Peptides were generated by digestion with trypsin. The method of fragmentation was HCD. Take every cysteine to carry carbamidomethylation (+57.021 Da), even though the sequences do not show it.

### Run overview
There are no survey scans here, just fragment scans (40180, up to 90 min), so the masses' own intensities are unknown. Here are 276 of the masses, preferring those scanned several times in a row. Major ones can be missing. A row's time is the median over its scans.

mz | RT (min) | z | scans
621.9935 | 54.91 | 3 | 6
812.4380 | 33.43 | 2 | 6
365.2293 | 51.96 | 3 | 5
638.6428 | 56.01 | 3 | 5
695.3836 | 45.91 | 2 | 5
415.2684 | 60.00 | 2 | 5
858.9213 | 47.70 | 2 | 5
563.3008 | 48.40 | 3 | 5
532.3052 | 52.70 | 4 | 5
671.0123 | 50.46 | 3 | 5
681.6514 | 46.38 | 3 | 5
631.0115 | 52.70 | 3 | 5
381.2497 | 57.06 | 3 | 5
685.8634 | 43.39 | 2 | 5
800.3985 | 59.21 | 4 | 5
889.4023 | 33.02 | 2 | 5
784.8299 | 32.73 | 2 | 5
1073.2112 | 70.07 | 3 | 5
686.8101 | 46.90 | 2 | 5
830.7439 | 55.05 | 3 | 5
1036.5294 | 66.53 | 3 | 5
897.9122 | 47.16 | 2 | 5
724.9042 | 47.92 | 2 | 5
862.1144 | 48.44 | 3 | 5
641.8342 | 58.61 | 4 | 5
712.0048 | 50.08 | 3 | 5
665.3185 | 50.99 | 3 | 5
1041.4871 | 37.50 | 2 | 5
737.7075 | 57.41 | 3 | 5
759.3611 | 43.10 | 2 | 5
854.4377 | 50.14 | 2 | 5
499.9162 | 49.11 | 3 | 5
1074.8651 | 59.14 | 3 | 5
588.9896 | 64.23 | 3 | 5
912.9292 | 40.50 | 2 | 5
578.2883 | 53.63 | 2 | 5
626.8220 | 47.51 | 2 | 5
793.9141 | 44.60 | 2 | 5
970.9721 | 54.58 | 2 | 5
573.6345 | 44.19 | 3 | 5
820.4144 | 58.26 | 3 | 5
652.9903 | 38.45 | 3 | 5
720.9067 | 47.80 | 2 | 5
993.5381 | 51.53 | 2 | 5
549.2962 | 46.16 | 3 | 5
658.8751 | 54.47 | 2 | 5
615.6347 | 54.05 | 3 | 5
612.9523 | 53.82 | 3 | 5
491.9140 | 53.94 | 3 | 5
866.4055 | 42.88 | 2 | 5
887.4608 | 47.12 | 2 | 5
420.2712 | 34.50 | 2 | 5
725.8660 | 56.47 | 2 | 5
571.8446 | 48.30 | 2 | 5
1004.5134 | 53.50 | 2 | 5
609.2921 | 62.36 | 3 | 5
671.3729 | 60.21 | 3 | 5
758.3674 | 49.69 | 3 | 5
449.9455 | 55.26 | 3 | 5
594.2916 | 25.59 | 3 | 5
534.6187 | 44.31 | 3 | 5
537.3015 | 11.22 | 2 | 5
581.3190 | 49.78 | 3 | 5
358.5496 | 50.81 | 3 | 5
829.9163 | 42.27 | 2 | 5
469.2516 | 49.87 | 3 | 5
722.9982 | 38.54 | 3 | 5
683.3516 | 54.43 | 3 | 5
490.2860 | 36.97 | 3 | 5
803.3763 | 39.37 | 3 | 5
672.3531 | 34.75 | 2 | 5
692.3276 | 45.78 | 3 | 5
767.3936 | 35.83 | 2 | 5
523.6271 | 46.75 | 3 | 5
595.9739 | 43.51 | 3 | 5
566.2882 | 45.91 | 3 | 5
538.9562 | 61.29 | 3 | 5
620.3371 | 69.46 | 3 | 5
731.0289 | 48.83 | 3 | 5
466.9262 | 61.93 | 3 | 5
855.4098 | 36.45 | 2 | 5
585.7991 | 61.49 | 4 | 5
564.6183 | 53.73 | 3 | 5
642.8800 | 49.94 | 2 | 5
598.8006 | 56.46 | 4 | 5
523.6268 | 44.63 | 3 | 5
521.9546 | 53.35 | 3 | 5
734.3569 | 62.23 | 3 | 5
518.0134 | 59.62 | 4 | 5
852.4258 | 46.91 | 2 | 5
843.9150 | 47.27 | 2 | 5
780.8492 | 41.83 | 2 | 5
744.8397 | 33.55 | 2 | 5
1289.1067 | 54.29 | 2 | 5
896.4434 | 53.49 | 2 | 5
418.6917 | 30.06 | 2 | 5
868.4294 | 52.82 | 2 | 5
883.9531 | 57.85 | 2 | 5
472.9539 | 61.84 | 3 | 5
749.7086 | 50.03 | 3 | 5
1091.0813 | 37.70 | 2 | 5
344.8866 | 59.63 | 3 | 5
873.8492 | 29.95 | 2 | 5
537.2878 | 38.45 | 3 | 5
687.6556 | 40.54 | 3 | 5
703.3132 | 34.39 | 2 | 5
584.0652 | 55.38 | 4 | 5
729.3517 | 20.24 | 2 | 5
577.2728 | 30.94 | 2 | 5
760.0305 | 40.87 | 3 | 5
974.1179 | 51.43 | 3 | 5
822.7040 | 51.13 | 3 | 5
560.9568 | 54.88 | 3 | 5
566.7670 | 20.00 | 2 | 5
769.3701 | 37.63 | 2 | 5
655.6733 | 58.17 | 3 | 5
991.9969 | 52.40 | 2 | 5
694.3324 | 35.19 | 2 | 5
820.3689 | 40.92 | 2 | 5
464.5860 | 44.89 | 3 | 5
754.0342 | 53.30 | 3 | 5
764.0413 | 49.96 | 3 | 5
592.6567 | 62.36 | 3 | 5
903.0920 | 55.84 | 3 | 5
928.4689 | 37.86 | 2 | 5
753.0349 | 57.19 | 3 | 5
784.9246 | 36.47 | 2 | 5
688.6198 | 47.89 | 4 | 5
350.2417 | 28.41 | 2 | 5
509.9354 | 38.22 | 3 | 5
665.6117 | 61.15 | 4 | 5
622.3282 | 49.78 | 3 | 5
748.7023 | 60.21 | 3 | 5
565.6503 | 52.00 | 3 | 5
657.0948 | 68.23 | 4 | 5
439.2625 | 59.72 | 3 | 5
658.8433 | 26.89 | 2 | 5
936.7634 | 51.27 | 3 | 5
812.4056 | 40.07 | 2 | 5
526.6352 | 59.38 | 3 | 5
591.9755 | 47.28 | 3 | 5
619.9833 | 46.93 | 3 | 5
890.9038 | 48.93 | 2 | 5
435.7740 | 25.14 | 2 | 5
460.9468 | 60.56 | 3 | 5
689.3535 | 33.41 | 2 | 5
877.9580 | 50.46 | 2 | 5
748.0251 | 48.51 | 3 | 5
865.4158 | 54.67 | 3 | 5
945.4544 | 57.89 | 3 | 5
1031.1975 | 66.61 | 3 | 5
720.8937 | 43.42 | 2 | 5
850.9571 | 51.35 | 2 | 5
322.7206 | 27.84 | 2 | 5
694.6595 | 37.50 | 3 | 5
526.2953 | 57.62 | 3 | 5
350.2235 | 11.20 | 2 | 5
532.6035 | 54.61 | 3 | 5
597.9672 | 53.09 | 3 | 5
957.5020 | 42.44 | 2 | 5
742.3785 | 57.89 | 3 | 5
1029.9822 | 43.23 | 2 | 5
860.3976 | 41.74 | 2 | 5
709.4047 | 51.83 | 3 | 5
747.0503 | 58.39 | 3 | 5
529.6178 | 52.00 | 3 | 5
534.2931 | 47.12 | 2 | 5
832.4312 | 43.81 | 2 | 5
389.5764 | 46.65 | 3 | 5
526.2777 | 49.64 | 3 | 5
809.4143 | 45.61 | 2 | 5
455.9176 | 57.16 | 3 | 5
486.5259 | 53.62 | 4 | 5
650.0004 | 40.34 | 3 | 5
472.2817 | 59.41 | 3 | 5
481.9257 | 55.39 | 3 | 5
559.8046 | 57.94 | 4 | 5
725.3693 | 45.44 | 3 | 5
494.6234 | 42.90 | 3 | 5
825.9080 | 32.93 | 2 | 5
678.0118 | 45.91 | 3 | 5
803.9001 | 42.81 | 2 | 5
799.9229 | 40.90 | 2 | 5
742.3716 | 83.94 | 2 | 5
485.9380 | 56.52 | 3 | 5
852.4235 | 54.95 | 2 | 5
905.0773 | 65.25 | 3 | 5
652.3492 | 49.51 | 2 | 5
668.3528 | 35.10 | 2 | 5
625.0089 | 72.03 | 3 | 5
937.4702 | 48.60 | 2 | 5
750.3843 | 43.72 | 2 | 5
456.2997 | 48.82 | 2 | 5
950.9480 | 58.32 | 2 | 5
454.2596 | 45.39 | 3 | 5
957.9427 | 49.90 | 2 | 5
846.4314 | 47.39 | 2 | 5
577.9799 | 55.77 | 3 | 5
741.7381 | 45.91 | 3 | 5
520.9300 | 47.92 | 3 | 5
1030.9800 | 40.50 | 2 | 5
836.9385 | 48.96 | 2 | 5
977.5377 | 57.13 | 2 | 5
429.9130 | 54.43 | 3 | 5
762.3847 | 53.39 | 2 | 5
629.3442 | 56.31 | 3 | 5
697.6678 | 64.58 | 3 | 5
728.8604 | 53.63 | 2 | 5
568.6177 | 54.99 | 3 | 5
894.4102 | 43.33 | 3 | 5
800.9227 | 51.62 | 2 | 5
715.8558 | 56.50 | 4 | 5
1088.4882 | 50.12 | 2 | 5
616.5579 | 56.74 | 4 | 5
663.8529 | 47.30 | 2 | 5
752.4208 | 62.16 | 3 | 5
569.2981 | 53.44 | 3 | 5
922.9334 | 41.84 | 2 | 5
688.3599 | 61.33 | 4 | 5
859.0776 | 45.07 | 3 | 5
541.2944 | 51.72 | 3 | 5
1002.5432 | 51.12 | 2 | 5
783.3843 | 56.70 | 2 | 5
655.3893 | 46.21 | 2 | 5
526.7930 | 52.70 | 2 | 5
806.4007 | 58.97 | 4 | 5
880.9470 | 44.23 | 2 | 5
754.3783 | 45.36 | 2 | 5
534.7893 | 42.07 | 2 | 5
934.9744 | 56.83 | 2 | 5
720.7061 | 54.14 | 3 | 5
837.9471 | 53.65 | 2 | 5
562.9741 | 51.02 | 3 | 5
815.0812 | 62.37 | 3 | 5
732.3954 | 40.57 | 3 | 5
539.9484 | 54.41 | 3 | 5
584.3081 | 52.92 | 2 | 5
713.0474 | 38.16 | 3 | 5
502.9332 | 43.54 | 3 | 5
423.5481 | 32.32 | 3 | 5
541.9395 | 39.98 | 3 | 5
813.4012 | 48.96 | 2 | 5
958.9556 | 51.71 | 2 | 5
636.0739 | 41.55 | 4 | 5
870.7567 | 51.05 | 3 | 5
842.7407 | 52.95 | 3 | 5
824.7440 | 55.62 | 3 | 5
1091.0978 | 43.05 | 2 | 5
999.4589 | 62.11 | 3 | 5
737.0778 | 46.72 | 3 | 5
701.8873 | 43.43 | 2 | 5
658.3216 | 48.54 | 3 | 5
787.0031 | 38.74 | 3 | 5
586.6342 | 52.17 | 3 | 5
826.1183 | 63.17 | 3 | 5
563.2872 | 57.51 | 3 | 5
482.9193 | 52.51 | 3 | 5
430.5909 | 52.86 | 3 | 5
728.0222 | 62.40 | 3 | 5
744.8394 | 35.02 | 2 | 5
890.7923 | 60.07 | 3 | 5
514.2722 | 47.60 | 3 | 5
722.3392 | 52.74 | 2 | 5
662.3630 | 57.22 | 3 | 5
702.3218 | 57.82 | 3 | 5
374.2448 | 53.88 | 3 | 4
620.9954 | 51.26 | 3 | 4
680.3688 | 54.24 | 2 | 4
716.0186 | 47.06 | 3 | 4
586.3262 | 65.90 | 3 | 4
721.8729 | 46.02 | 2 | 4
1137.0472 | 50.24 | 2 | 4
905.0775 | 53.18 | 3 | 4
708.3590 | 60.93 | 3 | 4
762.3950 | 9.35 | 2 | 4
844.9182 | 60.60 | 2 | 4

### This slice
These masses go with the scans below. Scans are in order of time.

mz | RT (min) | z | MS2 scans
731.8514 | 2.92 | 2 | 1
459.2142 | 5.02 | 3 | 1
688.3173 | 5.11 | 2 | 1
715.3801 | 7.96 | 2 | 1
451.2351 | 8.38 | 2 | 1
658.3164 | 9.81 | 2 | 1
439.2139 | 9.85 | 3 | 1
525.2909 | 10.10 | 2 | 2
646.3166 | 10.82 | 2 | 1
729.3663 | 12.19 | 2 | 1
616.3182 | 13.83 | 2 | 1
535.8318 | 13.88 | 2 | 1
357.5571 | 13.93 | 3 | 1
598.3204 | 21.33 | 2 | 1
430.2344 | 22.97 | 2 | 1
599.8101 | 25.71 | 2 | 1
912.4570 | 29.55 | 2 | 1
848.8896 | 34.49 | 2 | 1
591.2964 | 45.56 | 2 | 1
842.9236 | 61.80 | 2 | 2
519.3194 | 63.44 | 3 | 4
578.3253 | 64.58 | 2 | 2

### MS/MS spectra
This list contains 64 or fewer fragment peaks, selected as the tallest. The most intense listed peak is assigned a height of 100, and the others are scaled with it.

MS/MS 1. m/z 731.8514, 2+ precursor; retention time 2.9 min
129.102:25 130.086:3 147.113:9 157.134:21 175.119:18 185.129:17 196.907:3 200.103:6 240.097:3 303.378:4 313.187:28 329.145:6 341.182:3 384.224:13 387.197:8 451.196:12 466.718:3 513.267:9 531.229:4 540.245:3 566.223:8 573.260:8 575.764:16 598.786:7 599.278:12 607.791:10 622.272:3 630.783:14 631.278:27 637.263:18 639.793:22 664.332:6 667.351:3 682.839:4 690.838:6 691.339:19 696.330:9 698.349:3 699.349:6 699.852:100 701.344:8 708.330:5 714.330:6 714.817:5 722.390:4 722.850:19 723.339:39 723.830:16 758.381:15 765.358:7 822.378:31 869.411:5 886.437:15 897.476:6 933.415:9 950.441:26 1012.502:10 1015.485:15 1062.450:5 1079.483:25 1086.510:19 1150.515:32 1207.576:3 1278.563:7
Rank 1: ALQAEQGKADM[Oxidation]ER, probability 0.99
Marked peaks: 699.852 -> prec-CH4SO²⁺, 723.339 -> prec-NH3²⁺, 1150.515 -> y10, 822.378 -> y7, 313.187 -> b3, 631.278 -> y11-NH3²⁺, 950.441 -> y8, 1079.483 -> y9, 639.793 -> y11²⁺, 157.134 -> a2, 722.850 -> prec-H2O²⁺, 175.119 -> y1, 637.263 -> y5, 185.129 -> b2, 575.764 -> y10²⁺, 886.437 -> y8-CH4SO, 1015.485 -> y9-CH4SO, 758.381 -> y7-CH4SO, 630.783 -> y11-H2O²⁺, 384.224 -> b4, 451.196 -> y3, 607.791 -> y11-CH4SO²⁺, 1012.502 -> b10, 513.267 -> b5, 933.415 -> y8-NH3, 696.330 -> y12²⁺, 387.197 -> y3-CH4SO, 573.260 -> y5-CH4SO, 566.223 -> y4, 1278.563 -> y11, 765.358 -> y6, 200.103 -> internal QA, 329.145 -> internal QAE, 897.476 -> b9, 664.332 -> y12-CH4SO²⁺, 1062.450 -> y9-NH3, 698.349 -> b7, 540.245 -> y9²⁺, 466.718 -> y8-H2O²⁺

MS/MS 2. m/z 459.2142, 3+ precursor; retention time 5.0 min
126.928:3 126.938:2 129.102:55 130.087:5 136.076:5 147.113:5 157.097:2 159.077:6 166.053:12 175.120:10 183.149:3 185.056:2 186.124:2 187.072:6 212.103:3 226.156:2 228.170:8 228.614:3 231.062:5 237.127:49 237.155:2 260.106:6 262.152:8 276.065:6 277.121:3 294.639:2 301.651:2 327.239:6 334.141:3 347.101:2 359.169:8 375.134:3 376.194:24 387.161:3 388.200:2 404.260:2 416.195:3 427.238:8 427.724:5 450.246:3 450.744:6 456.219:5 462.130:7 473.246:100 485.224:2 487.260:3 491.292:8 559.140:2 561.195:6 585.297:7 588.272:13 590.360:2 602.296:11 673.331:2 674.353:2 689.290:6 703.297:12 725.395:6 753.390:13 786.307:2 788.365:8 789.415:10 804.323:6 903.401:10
Rank 1: VKVCDADDPNSR, probability 0.99
Marked peaks: 473.246 -> y4, 237.127 -> y4²⁺, 376.194 -> y3, 588.272 -> y5, 703.297 -> y6, 602.296 -> b5, 175.120 -> y1, 903.401 -> b8, 228.170 -> b2, 788.365 -> b7, 262.152 -> y2, 359.169 -> y3-NH3, 462.130 -> internal CDAD, 260.106 -> internal VC, 276.065 -> internal CD, 159.077 -> internal DA-CO, 327.239 -> b3, 187.072 -> internal DA, 456.219 -> y4-NH3, 231.062 -> internal DD, 212.103 -> internal PN, 228.614 -> y4-NH3²⁺, 375.134 -> internal VCD, 294.639 -> y5²⁺, 673.331 -> b6, 301.651 -> b5²⁺, 347.101 -> internal CDA, 388.200 -> internal KVC

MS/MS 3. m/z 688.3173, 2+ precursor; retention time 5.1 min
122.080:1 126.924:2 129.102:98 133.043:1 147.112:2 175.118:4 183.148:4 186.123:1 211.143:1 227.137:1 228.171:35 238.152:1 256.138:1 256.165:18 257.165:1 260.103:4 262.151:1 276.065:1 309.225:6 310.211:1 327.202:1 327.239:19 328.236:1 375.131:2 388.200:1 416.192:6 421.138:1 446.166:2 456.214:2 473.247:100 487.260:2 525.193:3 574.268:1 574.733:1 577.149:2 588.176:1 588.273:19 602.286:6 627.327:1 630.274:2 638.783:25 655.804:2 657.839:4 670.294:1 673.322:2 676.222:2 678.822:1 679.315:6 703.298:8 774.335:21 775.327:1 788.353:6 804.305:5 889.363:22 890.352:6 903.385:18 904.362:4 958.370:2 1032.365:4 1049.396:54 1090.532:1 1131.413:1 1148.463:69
The same neutral mass as scan 2, in a different charge state and at about the same time. Shared peaks include that scan's b3, b7, b8, y1, y2, y4, y5 and y6.
Rank 1: VKVCDADDPNSR, probability 0.99
Marked peaks: 473.247 -> y4, 1148.463 -> y10, 1049.396 -> y9, 228.171 -> b2, 638.783 -> y11²⁺, 889.363 -> y8, 774.335 -> y7, 588.273 -> y5, 327.239 -> b3, 903.385 -> b8, 703.298 -> y6, 788.353 -> b7, 309.225 -> b3-H2O, 679.315 -> prec-H2O²⁺, 175.118 -> y1, 1032.365 -> y9-NH3, 260.103 -> internal VC, 525.193 -> y9²⁺, 456.214 -> y4-NH3, 375.131 -> internal VCD, 446.166 -> internal VCDA, 630.274 -> y11-NH3²⁺, 388.200 -> internal KVC, 574.733 -> y10²⁺, 276.065 -> internal CD, 310.211 -> b3-NH3, 211.143 -> b2-NH3, 133.043 -> immonium C(cam), 262.151 -> y2

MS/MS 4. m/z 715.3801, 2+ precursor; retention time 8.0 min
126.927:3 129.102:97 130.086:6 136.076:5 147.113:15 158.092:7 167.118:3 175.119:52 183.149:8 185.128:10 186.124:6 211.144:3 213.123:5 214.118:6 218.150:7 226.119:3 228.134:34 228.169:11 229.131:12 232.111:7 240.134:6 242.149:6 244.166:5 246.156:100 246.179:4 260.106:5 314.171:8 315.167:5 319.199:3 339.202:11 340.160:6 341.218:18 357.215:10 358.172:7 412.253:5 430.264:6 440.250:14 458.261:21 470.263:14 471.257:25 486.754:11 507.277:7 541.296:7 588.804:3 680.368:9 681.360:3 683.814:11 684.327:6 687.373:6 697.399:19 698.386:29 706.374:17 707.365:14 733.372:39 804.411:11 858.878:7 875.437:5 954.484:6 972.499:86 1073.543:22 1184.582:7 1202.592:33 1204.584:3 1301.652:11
Rank 1: KVETPAAPESTTAK, probability 0.99
Marked peaks: 129.102 -> y1-H2O, 972.499 -> y10, 733.372 -> y7, 1202.592 -> y12, 1073.543 -> y11, 458.261 -> b4, 706.374 -> prec-H2O²⁺, 147.113 -> y1, 440.250 -> b4-H2O, 339.202 -> b3-H2O, 486.754 -> y10²⁺, 1301.652 -> y13, 804.411 -> y8, 228.169 -> b2, 357.215 -> b3, 680.368 -> b7-NH3, 507.277 -> y5, 218.150 -> y2, 1184.582 -> y12-H2O, 130.086 -> y1-NH3, 240.134 -> internal PAA, 430.264 -> a4, 954.484 -> y10-H2O, 875.437 -> y9, 319.199 -> y3, 211.144 -> b2-NH3

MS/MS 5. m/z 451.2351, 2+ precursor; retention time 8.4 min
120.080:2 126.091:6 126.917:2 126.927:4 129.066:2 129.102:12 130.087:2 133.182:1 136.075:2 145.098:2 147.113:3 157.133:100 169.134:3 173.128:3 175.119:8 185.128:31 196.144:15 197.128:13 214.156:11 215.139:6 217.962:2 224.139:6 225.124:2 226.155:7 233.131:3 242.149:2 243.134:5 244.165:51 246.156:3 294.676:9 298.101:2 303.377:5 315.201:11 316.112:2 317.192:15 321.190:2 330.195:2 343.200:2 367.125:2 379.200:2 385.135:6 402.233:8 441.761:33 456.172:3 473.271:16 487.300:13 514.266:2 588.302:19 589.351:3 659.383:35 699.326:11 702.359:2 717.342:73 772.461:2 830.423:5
Rank 1: ALEDASAPK, probability 0.99
Marked peaks: 157.133 -> a2, 717.342 -> y7, 244.165 -> y2, 185.128 -> b2, 588.302 -> y6, 473.271 -> y5, 129.102 -> y1-H2O, 315.201 -> y3, 699.326 -> y7-H2O, 402.233 -> y4, 226.155 -> y2-H2O, 215.139 -> internal LE-CO, 830.423 -> y8, 243.134 -> internal LE, 147.113 -> y1, 225.124 -> internal LE-H2O, 298.101 -> internal EDA-H2O, 316.112 -> internal EDA, 130.087 -> y1-NH3

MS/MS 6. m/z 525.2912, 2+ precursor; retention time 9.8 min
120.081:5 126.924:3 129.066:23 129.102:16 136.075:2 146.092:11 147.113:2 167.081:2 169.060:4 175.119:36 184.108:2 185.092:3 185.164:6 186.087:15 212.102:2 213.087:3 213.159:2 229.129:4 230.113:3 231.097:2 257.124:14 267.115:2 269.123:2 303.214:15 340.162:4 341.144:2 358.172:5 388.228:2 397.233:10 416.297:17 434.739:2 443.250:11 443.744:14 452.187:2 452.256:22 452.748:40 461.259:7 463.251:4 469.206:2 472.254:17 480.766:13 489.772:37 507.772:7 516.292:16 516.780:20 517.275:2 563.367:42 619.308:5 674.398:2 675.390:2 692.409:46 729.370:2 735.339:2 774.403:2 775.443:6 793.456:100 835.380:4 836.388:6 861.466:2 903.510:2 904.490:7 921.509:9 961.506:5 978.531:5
Rank 1: AGQTEFLKR, probability 0.99
Marked peaks: 793.456 -> y6, 692.409 -> y5, 563.367 -> y4, 452.748 -> y7-NH3²⁺, 489.772 -> y8²⁺, 175.119 -> y1, 129.066 -> b2, 452.256 -> y7-H2O²⁺, 516.780 -> prec-NH3²⁺, 416.297 -> y3, 303.214 -> y2, 186.087 -> internal GQ, 257.124 -> b3, 480.766 -> y8-H2O²⁺, 397.233 -> y6²⁺, 921.509 -> y7, 904.490 -> y7-NH3, 461.259 -> y7²⁺, 775.443 -> y6-H2O, 978.531 -> y8, 120.081 -> immonium F, 358.172 -> b4, 961.506 -> y8-NH3, 340.162 -> b4-H2O, 229.129 -> a3, 230.113 -> internal QT, 213.087 -> internal TE-H2O, 212.102 -> internal QT-H2O, 341.144 -> b4-NH3, 469.206 -> b5-H2O, 388.228 -> y6-H2O²⁺, 674.398 -> y5-H2O, 231.097 -> internal TE, 903.510 -> y7-H2O

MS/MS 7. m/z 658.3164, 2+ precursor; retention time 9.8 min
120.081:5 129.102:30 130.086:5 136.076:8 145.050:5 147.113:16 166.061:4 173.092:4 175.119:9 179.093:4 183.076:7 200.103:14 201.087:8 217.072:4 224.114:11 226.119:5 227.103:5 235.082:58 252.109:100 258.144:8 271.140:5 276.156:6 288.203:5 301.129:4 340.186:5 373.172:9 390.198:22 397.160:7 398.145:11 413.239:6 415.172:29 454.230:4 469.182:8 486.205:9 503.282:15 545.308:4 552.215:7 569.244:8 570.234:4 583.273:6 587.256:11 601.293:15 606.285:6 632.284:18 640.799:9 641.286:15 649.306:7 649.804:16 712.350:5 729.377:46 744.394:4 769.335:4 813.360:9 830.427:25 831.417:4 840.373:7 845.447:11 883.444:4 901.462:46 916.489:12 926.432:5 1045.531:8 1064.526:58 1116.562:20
Rank 1: NHYATPEINEK, probability 0.99
Marked peaks: 252.109 -> b2, 235.082 -> b2-NH3, 1064.526 -> y9, 729.377 -> y6, 901.462 -> y8, 129.102 -> y1-H2O, 415.172 -> b3, 830.427 -> y7, 390.198 -> y3, 649.804 -> prec-NH3²⁺, 147.113 -> y1, 503.282 -> y4, 601.293 -> y10²⁺, 398.145 -> b3-NH3, 587.256 -> b5, 224.114 -> a2, 486.205 -> b4, 373.172 -> y3-NH3, 136.076 -> immonium Y, 569.244 -> b5-H2O, 258.144 -> y2-H2O, 469.182 -> b4-NH3, 649.306 -> prec-H2O²⁺, 397.160 -> b3-H2O, 276.156 -> y2, 583.273 -> internal PEINE, 227.103 -> internal PE, 130.086 -> y1-NH3, 340.186 -> internal PEI, 712.350 -> y6-NH3, 926.432 -> b8, 454.230 -> internal PEIN, 570.234 -> b5-NH3, 883.444 -> y8-H2O, 301.129 -> internal HY, 173.092 -> internal AT

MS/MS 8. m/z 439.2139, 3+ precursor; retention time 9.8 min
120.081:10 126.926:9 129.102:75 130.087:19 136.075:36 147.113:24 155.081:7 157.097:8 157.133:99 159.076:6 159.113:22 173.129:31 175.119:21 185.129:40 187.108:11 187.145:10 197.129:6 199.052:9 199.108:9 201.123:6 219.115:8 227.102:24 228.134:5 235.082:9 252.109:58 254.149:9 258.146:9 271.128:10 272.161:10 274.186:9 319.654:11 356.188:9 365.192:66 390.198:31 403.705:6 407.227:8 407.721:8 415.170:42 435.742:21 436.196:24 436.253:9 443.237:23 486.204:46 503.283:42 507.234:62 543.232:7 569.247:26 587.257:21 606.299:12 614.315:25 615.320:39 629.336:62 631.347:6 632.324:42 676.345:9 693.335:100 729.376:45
The same neutral mass as scan 7, at another charge and at about the same time. The peaks in common include that scan's b2, b3, b4, b5, y1, y3, y4 and y6.
Rank 1: NHYATPEINEK, probability 0.99
Marked peaks: 129.102 -> y1-H2O, 365.192 -> y6²⁺, 252.109 -> b2, 486.204 -> b4, 729.376 -> y6, 503.283 -> y4, 415.170 -> b3, 632.324 -> y5, 136.075 -> immonium Y, 390.198 -> y3, 569.247 -> b5-H2O, 614.315 -> y5-H2O, 147.113 -> y1, 587.257 -> b5, 130.087 -> y1-NH3, 235.082 -> b2-NH3, 258.146 -> y2-H2O, 356.188 -> y6-H2O²⁺

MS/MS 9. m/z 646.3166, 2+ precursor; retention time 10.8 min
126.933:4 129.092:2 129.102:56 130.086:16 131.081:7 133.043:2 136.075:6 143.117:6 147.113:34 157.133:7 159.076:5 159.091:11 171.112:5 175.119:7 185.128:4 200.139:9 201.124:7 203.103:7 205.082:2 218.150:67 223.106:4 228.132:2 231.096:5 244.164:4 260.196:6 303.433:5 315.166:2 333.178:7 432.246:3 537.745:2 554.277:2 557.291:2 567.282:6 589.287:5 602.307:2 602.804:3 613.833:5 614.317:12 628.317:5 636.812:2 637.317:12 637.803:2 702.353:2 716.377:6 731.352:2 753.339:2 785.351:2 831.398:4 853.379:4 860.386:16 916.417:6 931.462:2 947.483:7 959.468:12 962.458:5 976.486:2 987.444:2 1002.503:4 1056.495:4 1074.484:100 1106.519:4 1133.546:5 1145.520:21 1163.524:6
Rank 1: SAWTREEVDAK, probability 0.99
Marked peaks: 1074.484 -> b9, 218.150 -> y2, 129.102 -> y1-H2O, 147.113 -> y1, 1145.520 -> b10, 130.086 -> y1-NH3, 860.386 -> b7, 959.468 -> b8, 637.317 -> prec-H2O²⁺, 159.091 -> immonium W, 200.139 -> y2-H2O, 333.178 -> y3, 131.081 -> a2, 201.124 -> y2-NH3, 947.483 -> y8, 567.282 -> y9²⁺, 159.076 -> b2, 1133.546 -> y9, 1056.495 -> b9-H2O, 432.246 -> y4, 602.804 -> y10²⁺, 731.352 -> b6, 637.803 -> prec-NH3²⁺, 602.307 -> b5, 315.166 -> y3-H2O, 931.462 -> a8, 537.745 -> b9²⁺

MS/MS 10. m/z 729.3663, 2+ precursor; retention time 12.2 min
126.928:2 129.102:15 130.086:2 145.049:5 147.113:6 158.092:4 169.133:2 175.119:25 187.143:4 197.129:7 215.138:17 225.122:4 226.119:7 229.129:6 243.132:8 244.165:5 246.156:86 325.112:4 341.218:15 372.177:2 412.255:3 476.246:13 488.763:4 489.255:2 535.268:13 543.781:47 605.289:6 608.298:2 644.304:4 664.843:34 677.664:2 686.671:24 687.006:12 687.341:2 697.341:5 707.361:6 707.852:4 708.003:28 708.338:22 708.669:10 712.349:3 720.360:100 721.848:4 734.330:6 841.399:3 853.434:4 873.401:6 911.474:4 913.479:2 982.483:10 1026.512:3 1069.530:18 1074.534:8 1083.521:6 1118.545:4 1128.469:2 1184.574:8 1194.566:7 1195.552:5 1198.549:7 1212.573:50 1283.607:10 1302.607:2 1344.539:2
Rank 1: EIEPVREETEAR, probability 0.99
Marked peaks: 720.360 -> prec-H2O²⁺, 246.156 -> y2, 1212.573 -> b10, 543.781 -> y9²⁺, 664.843 -> y11²⁺, 175.119 -> y1, 1069.530 -> y9-NH3, 215.138 -> a2, 476.246 -> y4, 535.268 -> y9-NH3²⁺, 1283.607 -> b11, 982.483 -> b8, 1184.574 -> a10, 243.132 -> b2, 197.129 -> internal PV, 1194.566 -> b10-H2O, 605.289 -> y5, 734.330 -> y6, 1083.521 -> b9, 873.401 -> y7-NH3, 229.129 -> y2-NH3, 1195.552 -> b10-NH3, 853.434 -> b7, 158.092 -> y1-NH3, 225.122 -> b2-H2O, 608.298 -> y10²⁺, 169.133 -> internal PV-CO, 372.177 -> b3

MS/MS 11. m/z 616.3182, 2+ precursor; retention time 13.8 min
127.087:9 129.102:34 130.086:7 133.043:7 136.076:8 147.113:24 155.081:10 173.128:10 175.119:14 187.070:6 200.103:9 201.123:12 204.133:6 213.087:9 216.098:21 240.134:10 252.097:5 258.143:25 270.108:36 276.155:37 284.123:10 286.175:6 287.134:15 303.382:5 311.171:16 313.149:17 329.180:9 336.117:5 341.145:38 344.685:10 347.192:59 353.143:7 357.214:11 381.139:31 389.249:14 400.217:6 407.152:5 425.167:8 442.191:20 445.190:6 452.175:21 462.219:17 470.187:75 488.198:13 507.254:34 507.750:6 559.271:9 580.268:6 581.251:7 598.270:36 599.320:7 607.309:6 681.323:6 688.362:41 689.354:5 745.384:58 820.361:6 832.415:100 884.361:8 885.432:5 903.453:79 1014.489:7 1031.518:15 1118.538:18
Rank 1: ISQASGPSDTLR, probability 0.99
Marked peaks: 832.415 -> y8, 903.453 -> y9, 745.384 -> y7, 688.362 -> y6, 507.254 -> y10-H2O²⁺, 216.098 -> internal ASG, 1118.538 -> y11, 313.149 -> internal ASGP, 311.171 -> b3-H2O, 287.134 -> internal SQA, 1031.518 -> y10, 175.119 -> y1, 389.249 -> y3, 201.123 -> b2, 344.685 -> y6²⁺, 173.128 -> a2, 329.180 -> b3, 1014.489 -> y10-NH3, 507.750 -> y10-NH3²⁺, 607.309 -> prec-H2O²⁺, 400.217 -> b4, 885.432 -> y9-H2O

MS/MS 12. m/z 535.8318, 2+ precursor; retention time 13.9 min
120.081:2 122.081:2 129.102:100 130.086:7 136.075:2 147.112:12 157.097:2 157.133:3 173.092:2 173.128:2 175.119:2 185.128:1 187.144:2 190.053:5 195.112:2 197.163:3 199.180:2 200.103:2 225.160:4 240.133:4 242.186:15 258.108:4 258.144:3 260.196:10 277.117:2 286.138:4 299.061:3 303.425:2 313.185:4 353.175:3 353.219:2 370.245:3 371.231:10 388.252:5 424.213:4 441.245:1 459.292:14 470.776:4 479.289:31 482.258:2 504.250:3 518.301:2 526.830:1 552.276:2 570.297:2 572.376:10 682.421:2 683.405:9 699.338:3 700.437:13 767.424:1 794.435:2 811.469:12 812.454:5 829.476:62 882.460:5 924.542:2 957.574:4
Rank 1: LKEQIAQLK, probability 0.99
Marked peaks: 129.102 -> y1-H2O, 829.476 -> y7, 479.289 -> y8²⁺, 242.186 -> b2, 459.292 -> y4, 700.437 -> y6, 811.469 -> b7, 147.112 -> y1, 371.231 -> b3, 572.376 -> y5, 260.196 -> y2, 683.405 -> b6, 130.086 -> y1-NH3, 388.252 -> y3, 812.454 -> y7-NH3, 957.574 -> y8, 470.776 -> y8-NH3²⁺, 240.133 -> internal KE-H2O, 313.185 -> internal QIA, 258.108 -> internal EQ, 225.160 -> b2-NH3, 258.144 -> internal KE, 157.133 -> internal IA-CO, 370.245 -> y3-H2O, 794.435 -> b7-NH3, 353.219 -> b3-H2O, 924.542 -> b8, 200.103 -> internal AQ, 482.258 -> b4-NH3, 185.128 -> internal IA, 526.830 -> prec-H2O²⁺, 441.245 -> internal QIAQ

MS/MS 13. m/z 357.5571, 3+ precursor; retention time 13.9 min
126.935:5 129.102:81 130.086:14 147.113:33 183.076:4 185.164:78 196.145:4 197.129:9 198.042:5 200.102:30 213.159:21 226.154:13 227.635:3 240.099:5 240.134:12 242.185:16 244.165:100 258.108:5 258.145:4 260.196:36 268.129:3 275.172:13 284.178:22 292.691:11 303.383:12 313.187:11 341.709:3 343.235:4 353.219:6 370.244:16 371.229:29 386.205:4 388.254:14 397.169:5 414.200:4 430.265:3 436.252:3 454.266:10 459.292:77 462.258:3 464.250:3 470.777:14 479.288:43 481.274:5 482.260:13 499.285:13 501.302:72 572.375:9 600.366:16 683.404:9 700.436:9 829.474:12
The same neutral mass as scan 12, at another charge and at about the same time. Shared peaks include that scan's y1, y2, y3, y4, y5, y6, y7 and y8²⁺.
Rank 1: LKEQIAQLK, probability 0.99
Marked peaks: 129.102 -> y1-H2O, 459.292 -> y4, 479.288 -> y8²⁺, 260.196 -> y2, 147.113 -> y1, 371.229 -> b3, 370.244 -> y3-H2O, 242.185 -> b2, 388.254 -> y3, 470.777 -> y8-NH3²⁺, 130.086 -> y1-NH3, 499.285 -> b4, 482.260 -> b4-NH3, 829.474 -> y7, 313.187 -> internal QIA, 454.266 -> b8-NH3²⁺, 700.436 -> y6, 572.375 -> y5, 683.404 -> b6, 353.219 -> b3-H2O, 481.274 -> b4-H2O, 343.235 -> a3, 386.205 -> internal KEQ

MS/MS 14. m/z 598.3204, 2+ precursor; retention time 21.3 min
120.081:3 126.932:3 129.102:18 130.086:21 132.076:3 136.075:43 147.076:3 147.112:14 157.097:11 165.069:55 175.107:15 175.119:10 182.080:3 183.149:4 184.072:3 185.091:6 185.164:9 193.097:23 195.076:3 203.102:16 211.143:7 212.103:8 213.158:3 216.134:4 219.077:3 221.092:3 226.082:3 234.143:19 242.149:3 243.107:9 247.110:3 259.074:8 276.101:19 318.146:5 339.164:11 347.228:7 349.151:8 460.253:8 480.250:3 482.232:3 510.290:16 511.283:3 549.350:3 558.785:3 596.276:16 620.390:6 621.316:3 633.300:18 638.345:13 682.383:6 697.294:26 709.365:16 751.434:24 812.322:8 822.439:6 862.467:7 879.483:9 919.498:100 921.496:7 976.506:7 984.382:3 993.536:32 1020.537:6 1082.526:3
Rank 1: TTNQLQYLSK, probability 0.99
Marked peaks: 136.075 -> immonium Y, 993.536 -> y8, 751.434 -> y6, 130.086 -> y1-NH3, 234.143 -> y2, 129.102 -> y1-H2O, 510.290 -> y4, 203.102 -> b2, 175.107 -> a2, 147.112 -> y1, 638.345 -> y5, 879.483 -> y7, 862.467 -> y7-NH3, 976.506 -> y8-NH3, 347.228 -> y3, 185.091 -> b2-H2O, 216.134 -> y2-H2O, 621.316 -> y5-NH3

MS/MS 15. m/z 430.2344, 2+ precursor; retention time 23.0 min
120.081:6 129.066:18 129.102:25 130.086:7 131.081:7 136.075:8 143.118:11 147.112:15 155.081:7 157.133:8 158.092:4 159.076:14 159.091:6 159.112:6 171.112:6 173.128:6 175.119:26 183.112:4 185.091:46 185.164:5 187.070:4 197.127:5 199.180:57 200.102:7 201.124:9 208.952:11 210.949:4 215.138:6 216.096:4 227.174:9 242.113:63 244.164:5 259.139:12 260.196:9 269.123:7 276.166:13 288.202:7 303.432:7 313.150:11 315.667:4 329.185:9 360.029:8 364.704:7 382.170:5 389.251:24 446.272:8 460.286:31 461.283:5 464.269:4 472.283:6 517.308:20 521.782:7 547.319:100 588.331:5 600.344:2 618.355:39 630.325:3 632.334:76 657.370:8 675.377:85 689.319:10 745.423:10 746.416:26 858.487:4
Rank 1: [Acetyl]-AAGASAITR, probability 0.99
Marked peaks: 547.319 -> y5, 675.377 -> y7, 242.113 -> b3, 185.091 -> b2, 618.355 -> y6, 460.286 -> y4, 175.119 -> y1, 746.416 -> y8, 389.251 -> y3, 129.066 -> internal AG, 159.076 -> internal AS, 276.166 -> y2, 259.139 -> y2-NH3, 313.150 -> b4, 329.185 -> y7-H2O²⁺, 657.370 -> y7-H2O, 131.081 -> internal AS-CO, 200.102 -> internal AGA, 364.704 -> y8-H2O²⁺, 215.138 -> internal IT, 382.170 -> b5-H2O, 197.127 -> internal IT-H2O, 158.092 -> y1-NH3, 216.096 -> internal GAS, 600.344 -> y6-H2O

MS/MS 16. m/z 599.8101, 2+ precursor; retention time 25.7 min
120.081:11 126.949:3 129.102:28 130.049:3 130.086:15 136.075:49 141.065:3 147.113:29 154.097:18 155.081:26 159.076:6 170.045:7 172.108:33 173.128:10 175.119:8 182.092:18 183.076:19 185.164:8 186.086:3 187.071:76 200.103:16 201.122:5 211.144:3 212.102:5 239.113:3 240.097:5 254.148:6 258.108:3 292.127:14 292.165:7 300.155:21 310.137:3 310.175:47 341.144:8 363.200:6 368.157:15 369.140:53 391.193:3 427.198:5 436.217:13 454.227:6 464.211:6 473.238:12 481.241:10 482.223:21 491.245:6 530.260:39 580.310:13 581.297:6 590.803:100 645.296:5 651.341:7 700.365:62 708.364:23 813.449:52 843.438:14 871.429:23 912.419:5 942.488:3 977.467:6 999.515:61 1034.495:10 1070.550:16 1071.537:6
Rank 1: QAGELVAGYYK, probability 0.99
Marked peaks: 590.803 -> prec-H2O²⁺, 187.071 -> internal GE, 700.365 -> y6, 999.515 -> y9, 369.140 -> b4-NH3, 813.449 -> y7, 136.075 -> immonium Y, 310.175 -> y2, 530.260 -> y4, 172.108 -> a2, 147.113 -> y1, 129.102 -> y1-H2O, 708.364 -> b8-H2O, 871.429 -> b9-H2O, 300.155 -> internal GEL, 482.223 -> b5-NH3, 183.076 -> b2-NH3, 182.092 -> b2-H2O, 1070.550 -> y10, 200.103 -> b2, 130.086 -> y1-NH3, 368.157 -> b4-H2O, 292.127 -> internal AGY, 580.310 -> b6-H2O, 473.238 -> y3, 481.241 -> b5-H2O, 1034.495 -> b10-H2O, 292.165 -> y2-H2O, 651.341 -> b7-H2O, 581.297 -> b6-NH3, 159.076 -> internal GE-CO, 240.097 -> b3-NH3, 942.488 -> y8, 239.113 -> b3-H2O, 258.108 -> internal AGE

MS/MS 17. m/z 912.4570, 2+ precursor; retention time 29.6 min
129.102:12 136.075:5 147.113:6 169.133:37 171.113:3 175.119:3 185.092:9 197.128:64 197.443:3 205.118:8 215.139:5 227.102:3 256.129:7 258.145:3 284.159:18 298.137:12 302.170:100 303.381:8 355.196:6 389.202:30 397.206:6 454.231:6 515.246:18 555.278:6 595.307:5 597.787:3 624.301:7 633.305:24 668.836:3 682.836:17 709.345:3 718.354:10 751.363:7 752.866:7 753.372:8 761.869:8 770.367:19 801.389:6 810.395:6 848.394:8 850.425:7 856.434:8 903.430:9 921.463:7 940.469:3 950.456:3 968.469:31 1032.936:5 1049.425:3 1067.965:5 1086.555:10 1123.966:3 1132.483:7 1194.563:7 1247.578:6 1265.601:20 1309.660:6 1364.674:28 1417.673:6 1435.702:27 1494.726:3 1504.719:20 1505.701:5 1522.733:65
Rank 1: KEGEAPASPTPEAVASPVS, probability 0.99
Marked peaks: 302.170 -> y3, 1522.733 -> b16, 197.128 -> internal PV, 169.133 -> internal PV-CO, 968.469 -> b10, 389.202 -> y4, 1364.674 -> b14, 1435.702 -> b15, 633.305 -> b13²⁺, 1265.601 -> b13, 1504.719 -> b16-H2O, 770.367 -> b8, 284.159 -> y3-H2O, 515.246 -> b5, 682.836 -> b14²⁺, 298.137 -> b3-NH3, 718.354 -> b15²⁺, 185.092 -> internal SP, 753.372 -> b16-H2O²⁺ 13C, 205.118 -> y2, 761.869 -> b16²⁺, 856.434 -> y9, 752.866 -> b16-H2O²⁺, 1194.563 -> b12, 624.301 -> b13-H2O²⁺, 256.129 -> internal PAS, 555.278 -> internal PEAVAS, 355.196 -> internal VASP, 454.231 -> internal PASPT, 801.389 -> b17-H2O²⁺, 1247.578 -> b13-H2O, 397.206 -> internal PEAV, 810.395 -> b17²⁺, 1309.660 -> y14, 1505.701 -> b16-NH3, 595.307 -> internal PTPEAV, 227.102 -> internal PE, 940.469 -> a10, 171.113 -> internal AV, 950.456 -> b10-H2O, 709.345 -> b15-H2O²⁺, 597.787 -> b12²⁺, 258.145 -> b2

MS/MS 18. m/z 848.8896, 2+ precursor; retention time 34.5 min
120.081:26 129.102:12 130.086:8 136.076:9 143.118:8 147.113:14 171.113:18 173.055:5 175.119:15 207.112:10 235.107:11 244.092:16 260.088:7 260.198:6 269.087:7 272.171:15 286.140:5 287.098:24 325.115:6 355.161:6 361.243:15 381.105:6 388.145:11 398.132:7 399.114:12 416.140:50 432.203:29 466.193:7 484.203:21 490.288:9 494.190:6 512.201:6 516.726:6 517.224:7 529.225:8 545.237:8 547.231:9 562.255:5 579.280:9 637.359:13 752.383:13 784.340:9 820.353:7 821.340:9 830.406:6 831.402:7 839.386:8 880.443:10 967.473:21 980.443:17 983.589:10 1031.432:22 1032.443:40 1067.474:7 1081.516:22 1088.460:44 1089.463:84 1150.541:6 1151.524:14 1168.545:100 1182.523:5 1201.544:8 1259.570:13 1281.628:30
Rank 1: DGNEISNSQDFETLK, probability 0.99
Marked peaks: 1168.545 -> y10, 416.140 -> b4, 1281.628 -> y11, 120.081 -> immonium F, 287.098 -> b3, 1081.516 -> y9, 967.473 -> y8, 244.092 -> internal NE, 361.243 -> y3, 1151.524 -> y10-NH3, 147.113 -> y1, 637.359 -> y5, 752.383 -> y6, 129.102 -> y1-H2O, 399.114 -> b4-NH3, 388.145 -> a4, 880.443 -> y7, 490.288 -> y4, 130.086 -> y1-NH3, 529.225 -> b5, 398.132 -> b4-H2O, 269.087 -> b3-H2O, 260.198 -> y2, 512.201 -> b5-NH3, 1150.541 -> y10-H2O, 173.055 -> b2
Probable co-eluting peptide: FSSDGLGPNCLDCPR (2+, m/z 847.86): 175.119 -> y1, 235.107 -> b2, 272.171 -> y2, 432.203 -> y3, 494.190 -> b5, 547.231 -> y4, 1031.432 -> y8, 1088.460 -> y9, 1201.544 -> y10

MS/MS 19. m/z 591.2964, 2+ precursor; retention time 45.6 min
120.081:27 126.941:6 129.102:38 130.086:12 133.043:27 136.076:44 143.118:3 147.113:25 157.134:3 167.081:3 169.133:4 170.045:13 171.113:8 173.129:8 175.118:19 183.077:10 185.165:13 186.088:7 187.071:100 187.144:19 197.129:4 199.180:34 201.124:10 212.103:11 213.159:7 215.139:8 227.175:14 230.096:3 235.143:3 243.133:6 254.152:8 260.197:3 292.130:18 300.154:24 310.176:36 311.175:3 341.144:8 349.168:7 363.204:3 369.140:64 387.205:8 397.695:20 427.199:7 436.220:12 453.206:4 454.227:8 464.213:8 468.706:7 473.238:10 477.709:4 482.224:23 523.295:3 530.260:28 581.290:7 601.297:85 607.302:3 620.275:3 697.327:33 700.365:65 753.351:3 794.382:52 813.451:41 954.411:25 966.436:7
Against scan 16, this peptide measures about 17.03 Da lighter. Shared peaks include that scan's y1, y2, y3, y4, y6 and y7. Shifted by that mass: scan 16's b2 to 183.077.
Rank 1: [Gln->pyro-Glu]-QAGELVAGYYK, probability 0.99
Marked peaks: 187.071 -> internal GE, 601.297 -> y5, 700.365 -> y6, 369.140 -> b4, 136.076 -> immonium Y, 813.451 -> y7, 129.102 -> y1-H2O, 310.176 -> y2, 530.260 -> y4, 147.113 -> y1, 300.154 -> internal GEL, 482.224 -> b5, 292.130 -> internal AGY, 185.165 -> internal LV-CO, 130.086 -> y1-NH3, 212.103 -> a3, 473.238 -> y3, 183.077 -> b2, 171.113 -> internal VA, 341.144 -> a4, 454.227 -> a5, 464.213 -> b5-H2O, 215.139 -> internal EL-CO, 213.159 -> internal LV, 581.290 -> b6, 243.133 -> internal EL, 143.118 -> internal VA-CO

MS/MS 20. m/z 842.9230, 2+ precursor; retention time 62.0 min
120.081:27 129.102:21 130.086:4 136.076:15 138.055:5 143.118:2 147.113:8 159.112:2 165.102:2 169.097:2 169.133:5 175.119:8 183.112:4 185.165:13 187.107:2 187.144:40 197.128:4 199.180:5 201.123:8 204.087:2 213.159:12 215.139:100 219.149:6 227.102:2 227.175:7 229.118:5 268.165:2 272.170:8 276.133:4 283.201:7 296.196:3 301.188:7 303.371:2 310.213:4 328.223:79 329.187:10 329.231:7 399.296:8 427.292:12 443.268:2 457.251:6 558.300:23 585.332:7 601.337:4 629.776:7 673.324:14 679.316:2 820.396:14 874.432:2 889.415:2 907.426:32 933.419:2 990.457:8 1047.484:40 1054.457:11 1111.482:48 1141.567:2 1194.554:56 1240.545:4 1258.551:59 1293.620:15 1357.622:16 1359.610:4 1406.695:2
Rank 1: TLLVFGM[Oxidation]SFDTQGPR, probability 0.99
Marked peaks: 215.139 -> b2, 328.223 -> b3, 1258.551 -> y11, 1194.554 -> y11-CH4SO, 1111.482 -> y10, 187.144 -> a2, 1047.484 -> y10-CH4SO, 907.426 -> y8, 120.081 -> immonium F, 558.300 -> y5, 1357.622 -> y12, 1293.620 -> y12-CH4SO, 820.396 -> y7, 673.324 -> y6, 185.165 -> internal LV-CO, 213.159 -> internal LV, 427.292 -> b4, 1054.457 -> y9, 990.457 -> y9-CH4SO, 399.296 -> a4, 175.119 -> y1, 272.170 -> y2, 629.776 -> y11²⁺, 227.175 -> internal LL, 457.251 -> y4, 199.180 -> internal LL-CO, 197.128 -> b2-H2O, 1240.545 -> y11-H2O, 310.213 -> b3-H2O, 889.415 -> y8-H2O, 679.316 -> y12²⁺

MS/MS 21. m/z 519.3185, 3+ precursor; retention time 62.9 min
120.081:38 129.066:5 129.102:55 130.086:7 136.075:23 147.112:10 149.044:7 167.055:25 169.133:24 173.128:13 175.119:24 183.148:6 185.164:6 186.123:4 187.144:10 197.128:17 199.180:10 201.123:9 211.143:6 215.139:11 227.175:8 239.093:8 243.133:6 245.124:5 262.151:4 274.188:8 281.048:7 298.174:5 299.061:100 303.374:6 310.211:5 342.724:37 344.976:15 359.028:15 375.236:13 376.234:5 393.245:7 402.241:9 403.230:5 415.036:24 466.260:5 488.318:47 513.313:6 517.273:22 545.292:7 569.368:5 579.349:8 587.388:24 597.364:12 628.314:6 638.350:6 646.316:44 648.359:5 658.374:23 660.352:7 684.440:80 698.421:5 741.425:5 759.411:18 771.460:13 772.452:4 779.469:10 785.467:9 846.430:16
Rank 1: SSKELLLTPVIISR, probability 0.99
Marked peaks: 684.440 -> y6, 488.318 -> y4, 342.724 -> y6²⁺, 175.119 -> y1, 587.388 -> y5, 658.374 -> b6, 375.236 -> y3, 771.460 -> b7, 545.292 -> b5, 393.245 -> y7²⁺, 513.313 -> prec-H2O³⁺, 310.211 -> internal PVI, 298.174 -> internal TPV, 245.124 -> y2-NH3, 262.151 -> y2

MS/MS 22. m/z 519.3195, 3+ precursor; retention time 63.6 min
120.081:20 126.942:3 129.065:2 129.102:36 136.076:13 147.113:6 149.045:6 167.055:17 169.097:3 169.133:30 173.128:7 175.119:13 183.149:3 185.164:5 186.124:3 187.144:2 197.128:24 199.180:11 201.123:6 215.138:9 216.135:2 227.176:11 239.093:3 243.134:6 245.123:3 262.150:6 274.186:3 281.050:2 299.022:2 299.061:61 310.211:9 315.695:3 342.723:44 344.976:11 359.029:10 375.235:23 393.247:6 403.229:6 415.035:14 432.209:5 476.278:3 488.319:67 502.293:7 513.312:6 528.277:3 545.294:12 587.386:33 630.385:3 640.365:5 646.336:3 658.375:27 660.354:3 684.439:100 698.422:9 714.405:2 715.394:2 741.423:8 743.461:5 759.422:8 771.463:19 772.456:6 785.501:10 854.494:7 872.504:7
Same precursor as scan 21. The peaks in common include that scan's y1, y2, y3, y4, y5, y6, y6²⁺ and y7²⁺.
Rank 1: SSKELLLTPVIISR, probability 0.99
Marked peaks: 684.439 -> y6, 488.319 -> y4, 342.723 -> y6²⁺, 587.386 -> y5, 169.133 -> internal PV-CO, 658.375 -> b6, 197.128 -> internal PV, 375.235 -> y3, 771.463 -> b7, 175.119 -> y1, 545.294 -> b5, 199.180 -> internal LL-CO, 227.176 -> internal LL, 310.211 -> internal PVI, 215.138 -> internal LT, 173.128 -> internal IS-CO, 854.494 -> b8-H2O, 872.504 -> b8, 262.150 -> y2, 393.247 -> y7²⁺, 201.123 -> internal IS, 243.134 -> internal EL, 513.312 -> prec-H2O³⁺, 432.209 -> b4, 640.365 -> b6-H2O, 743.461 -> a7, 245.123 -> y2-NH3, 630.385 -> a6, 476.278 -> b9-H2O²⁺, 187.144 -> internal LT-CO, 216.135 -> internal SK

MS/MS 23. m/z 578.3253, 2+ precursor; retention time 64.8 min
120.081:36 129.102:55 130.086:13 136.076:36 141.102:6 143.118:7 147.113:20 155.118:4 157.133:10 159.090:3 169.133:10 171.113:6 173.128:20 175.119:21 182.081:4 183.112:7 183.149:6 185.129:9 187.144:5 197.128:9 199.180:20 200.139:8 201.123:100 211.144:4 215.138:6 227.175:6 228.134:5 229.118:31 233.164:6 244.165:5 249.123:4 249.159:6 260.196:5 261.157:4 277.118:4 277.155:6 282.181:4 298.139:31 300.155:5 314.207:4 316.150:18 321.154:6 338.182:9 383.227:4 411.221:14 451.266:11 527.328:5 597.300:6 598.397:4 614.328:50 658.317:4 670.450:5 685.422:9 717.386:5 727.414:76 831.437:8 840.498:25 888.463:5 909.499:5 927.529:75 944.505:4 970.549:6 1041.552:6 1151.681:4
Rank 1: DLSIIYLYR, probability 0.99
Marked peaks: 201.123 -> a2, 727.414 -> y5, 927.529 -> y7, 614.328 -> y4, 136.076 -> immonium Y, 229.118 -> b2, 298.139 -> b3-H2O, 840.498 -> y6, 175.119 -> y1, 199.180 -> internal II-CO, 316.150 -> b3, 411.221 -> b4-H2O, 451.266 -> y3, 338.182 -> y2, 321.154 -> y2-NH3, 227.175 -> internal II, 597.300 -> y4-NH3, 249.159 -> internal IY-CO, 277.155 -> internal IY, 314.207 -> internal LSI

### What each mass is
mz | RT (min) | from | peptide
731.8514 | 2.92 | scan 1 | ALQAEQGKADM[Oxidation]ER
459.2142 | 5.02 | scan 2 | VKVCDADDPNSR
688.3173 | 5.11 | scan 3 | VKVCDADDPNSR
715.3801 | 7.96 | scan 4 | KVETPAAPESTTAK
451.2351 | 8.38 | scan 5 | ALEDASAPK
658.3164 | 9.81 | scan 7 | NHYATPEINEK
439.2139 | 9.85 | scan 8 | NHYATPEINEK
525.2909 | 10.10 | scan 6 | AGQTEFLKR
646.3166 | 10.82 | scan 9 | SAWTREEVDAK
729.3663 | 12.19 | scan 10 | EIEPVREETEAR
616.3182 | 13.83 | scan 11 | ISQASGPSDTLR
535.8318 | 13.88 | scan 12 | LKEQIAQLK
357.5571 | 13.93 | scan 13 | LKEQIAQLK
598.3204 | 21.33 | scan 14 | TTNQLQYLSK
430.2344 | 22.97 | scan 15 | [Acetyl]-AAGASAITR
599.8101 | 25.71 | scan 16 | QAGELVAGYYK
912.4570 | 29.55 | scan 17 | KEGEAPASPTPEAVASPVS
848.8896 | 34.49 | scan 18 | DGNEISNSQDFETLK
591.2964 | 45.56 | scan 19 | [Gln->pyro-Glu]-QAGELVAGYYK
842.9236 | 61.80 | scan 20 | TLLVFGM[Oxidation]SFDTQGPR
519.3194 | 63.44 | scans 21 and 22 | SSKELLLTPVIISR
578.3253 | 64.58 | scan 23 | DLSIIYLYR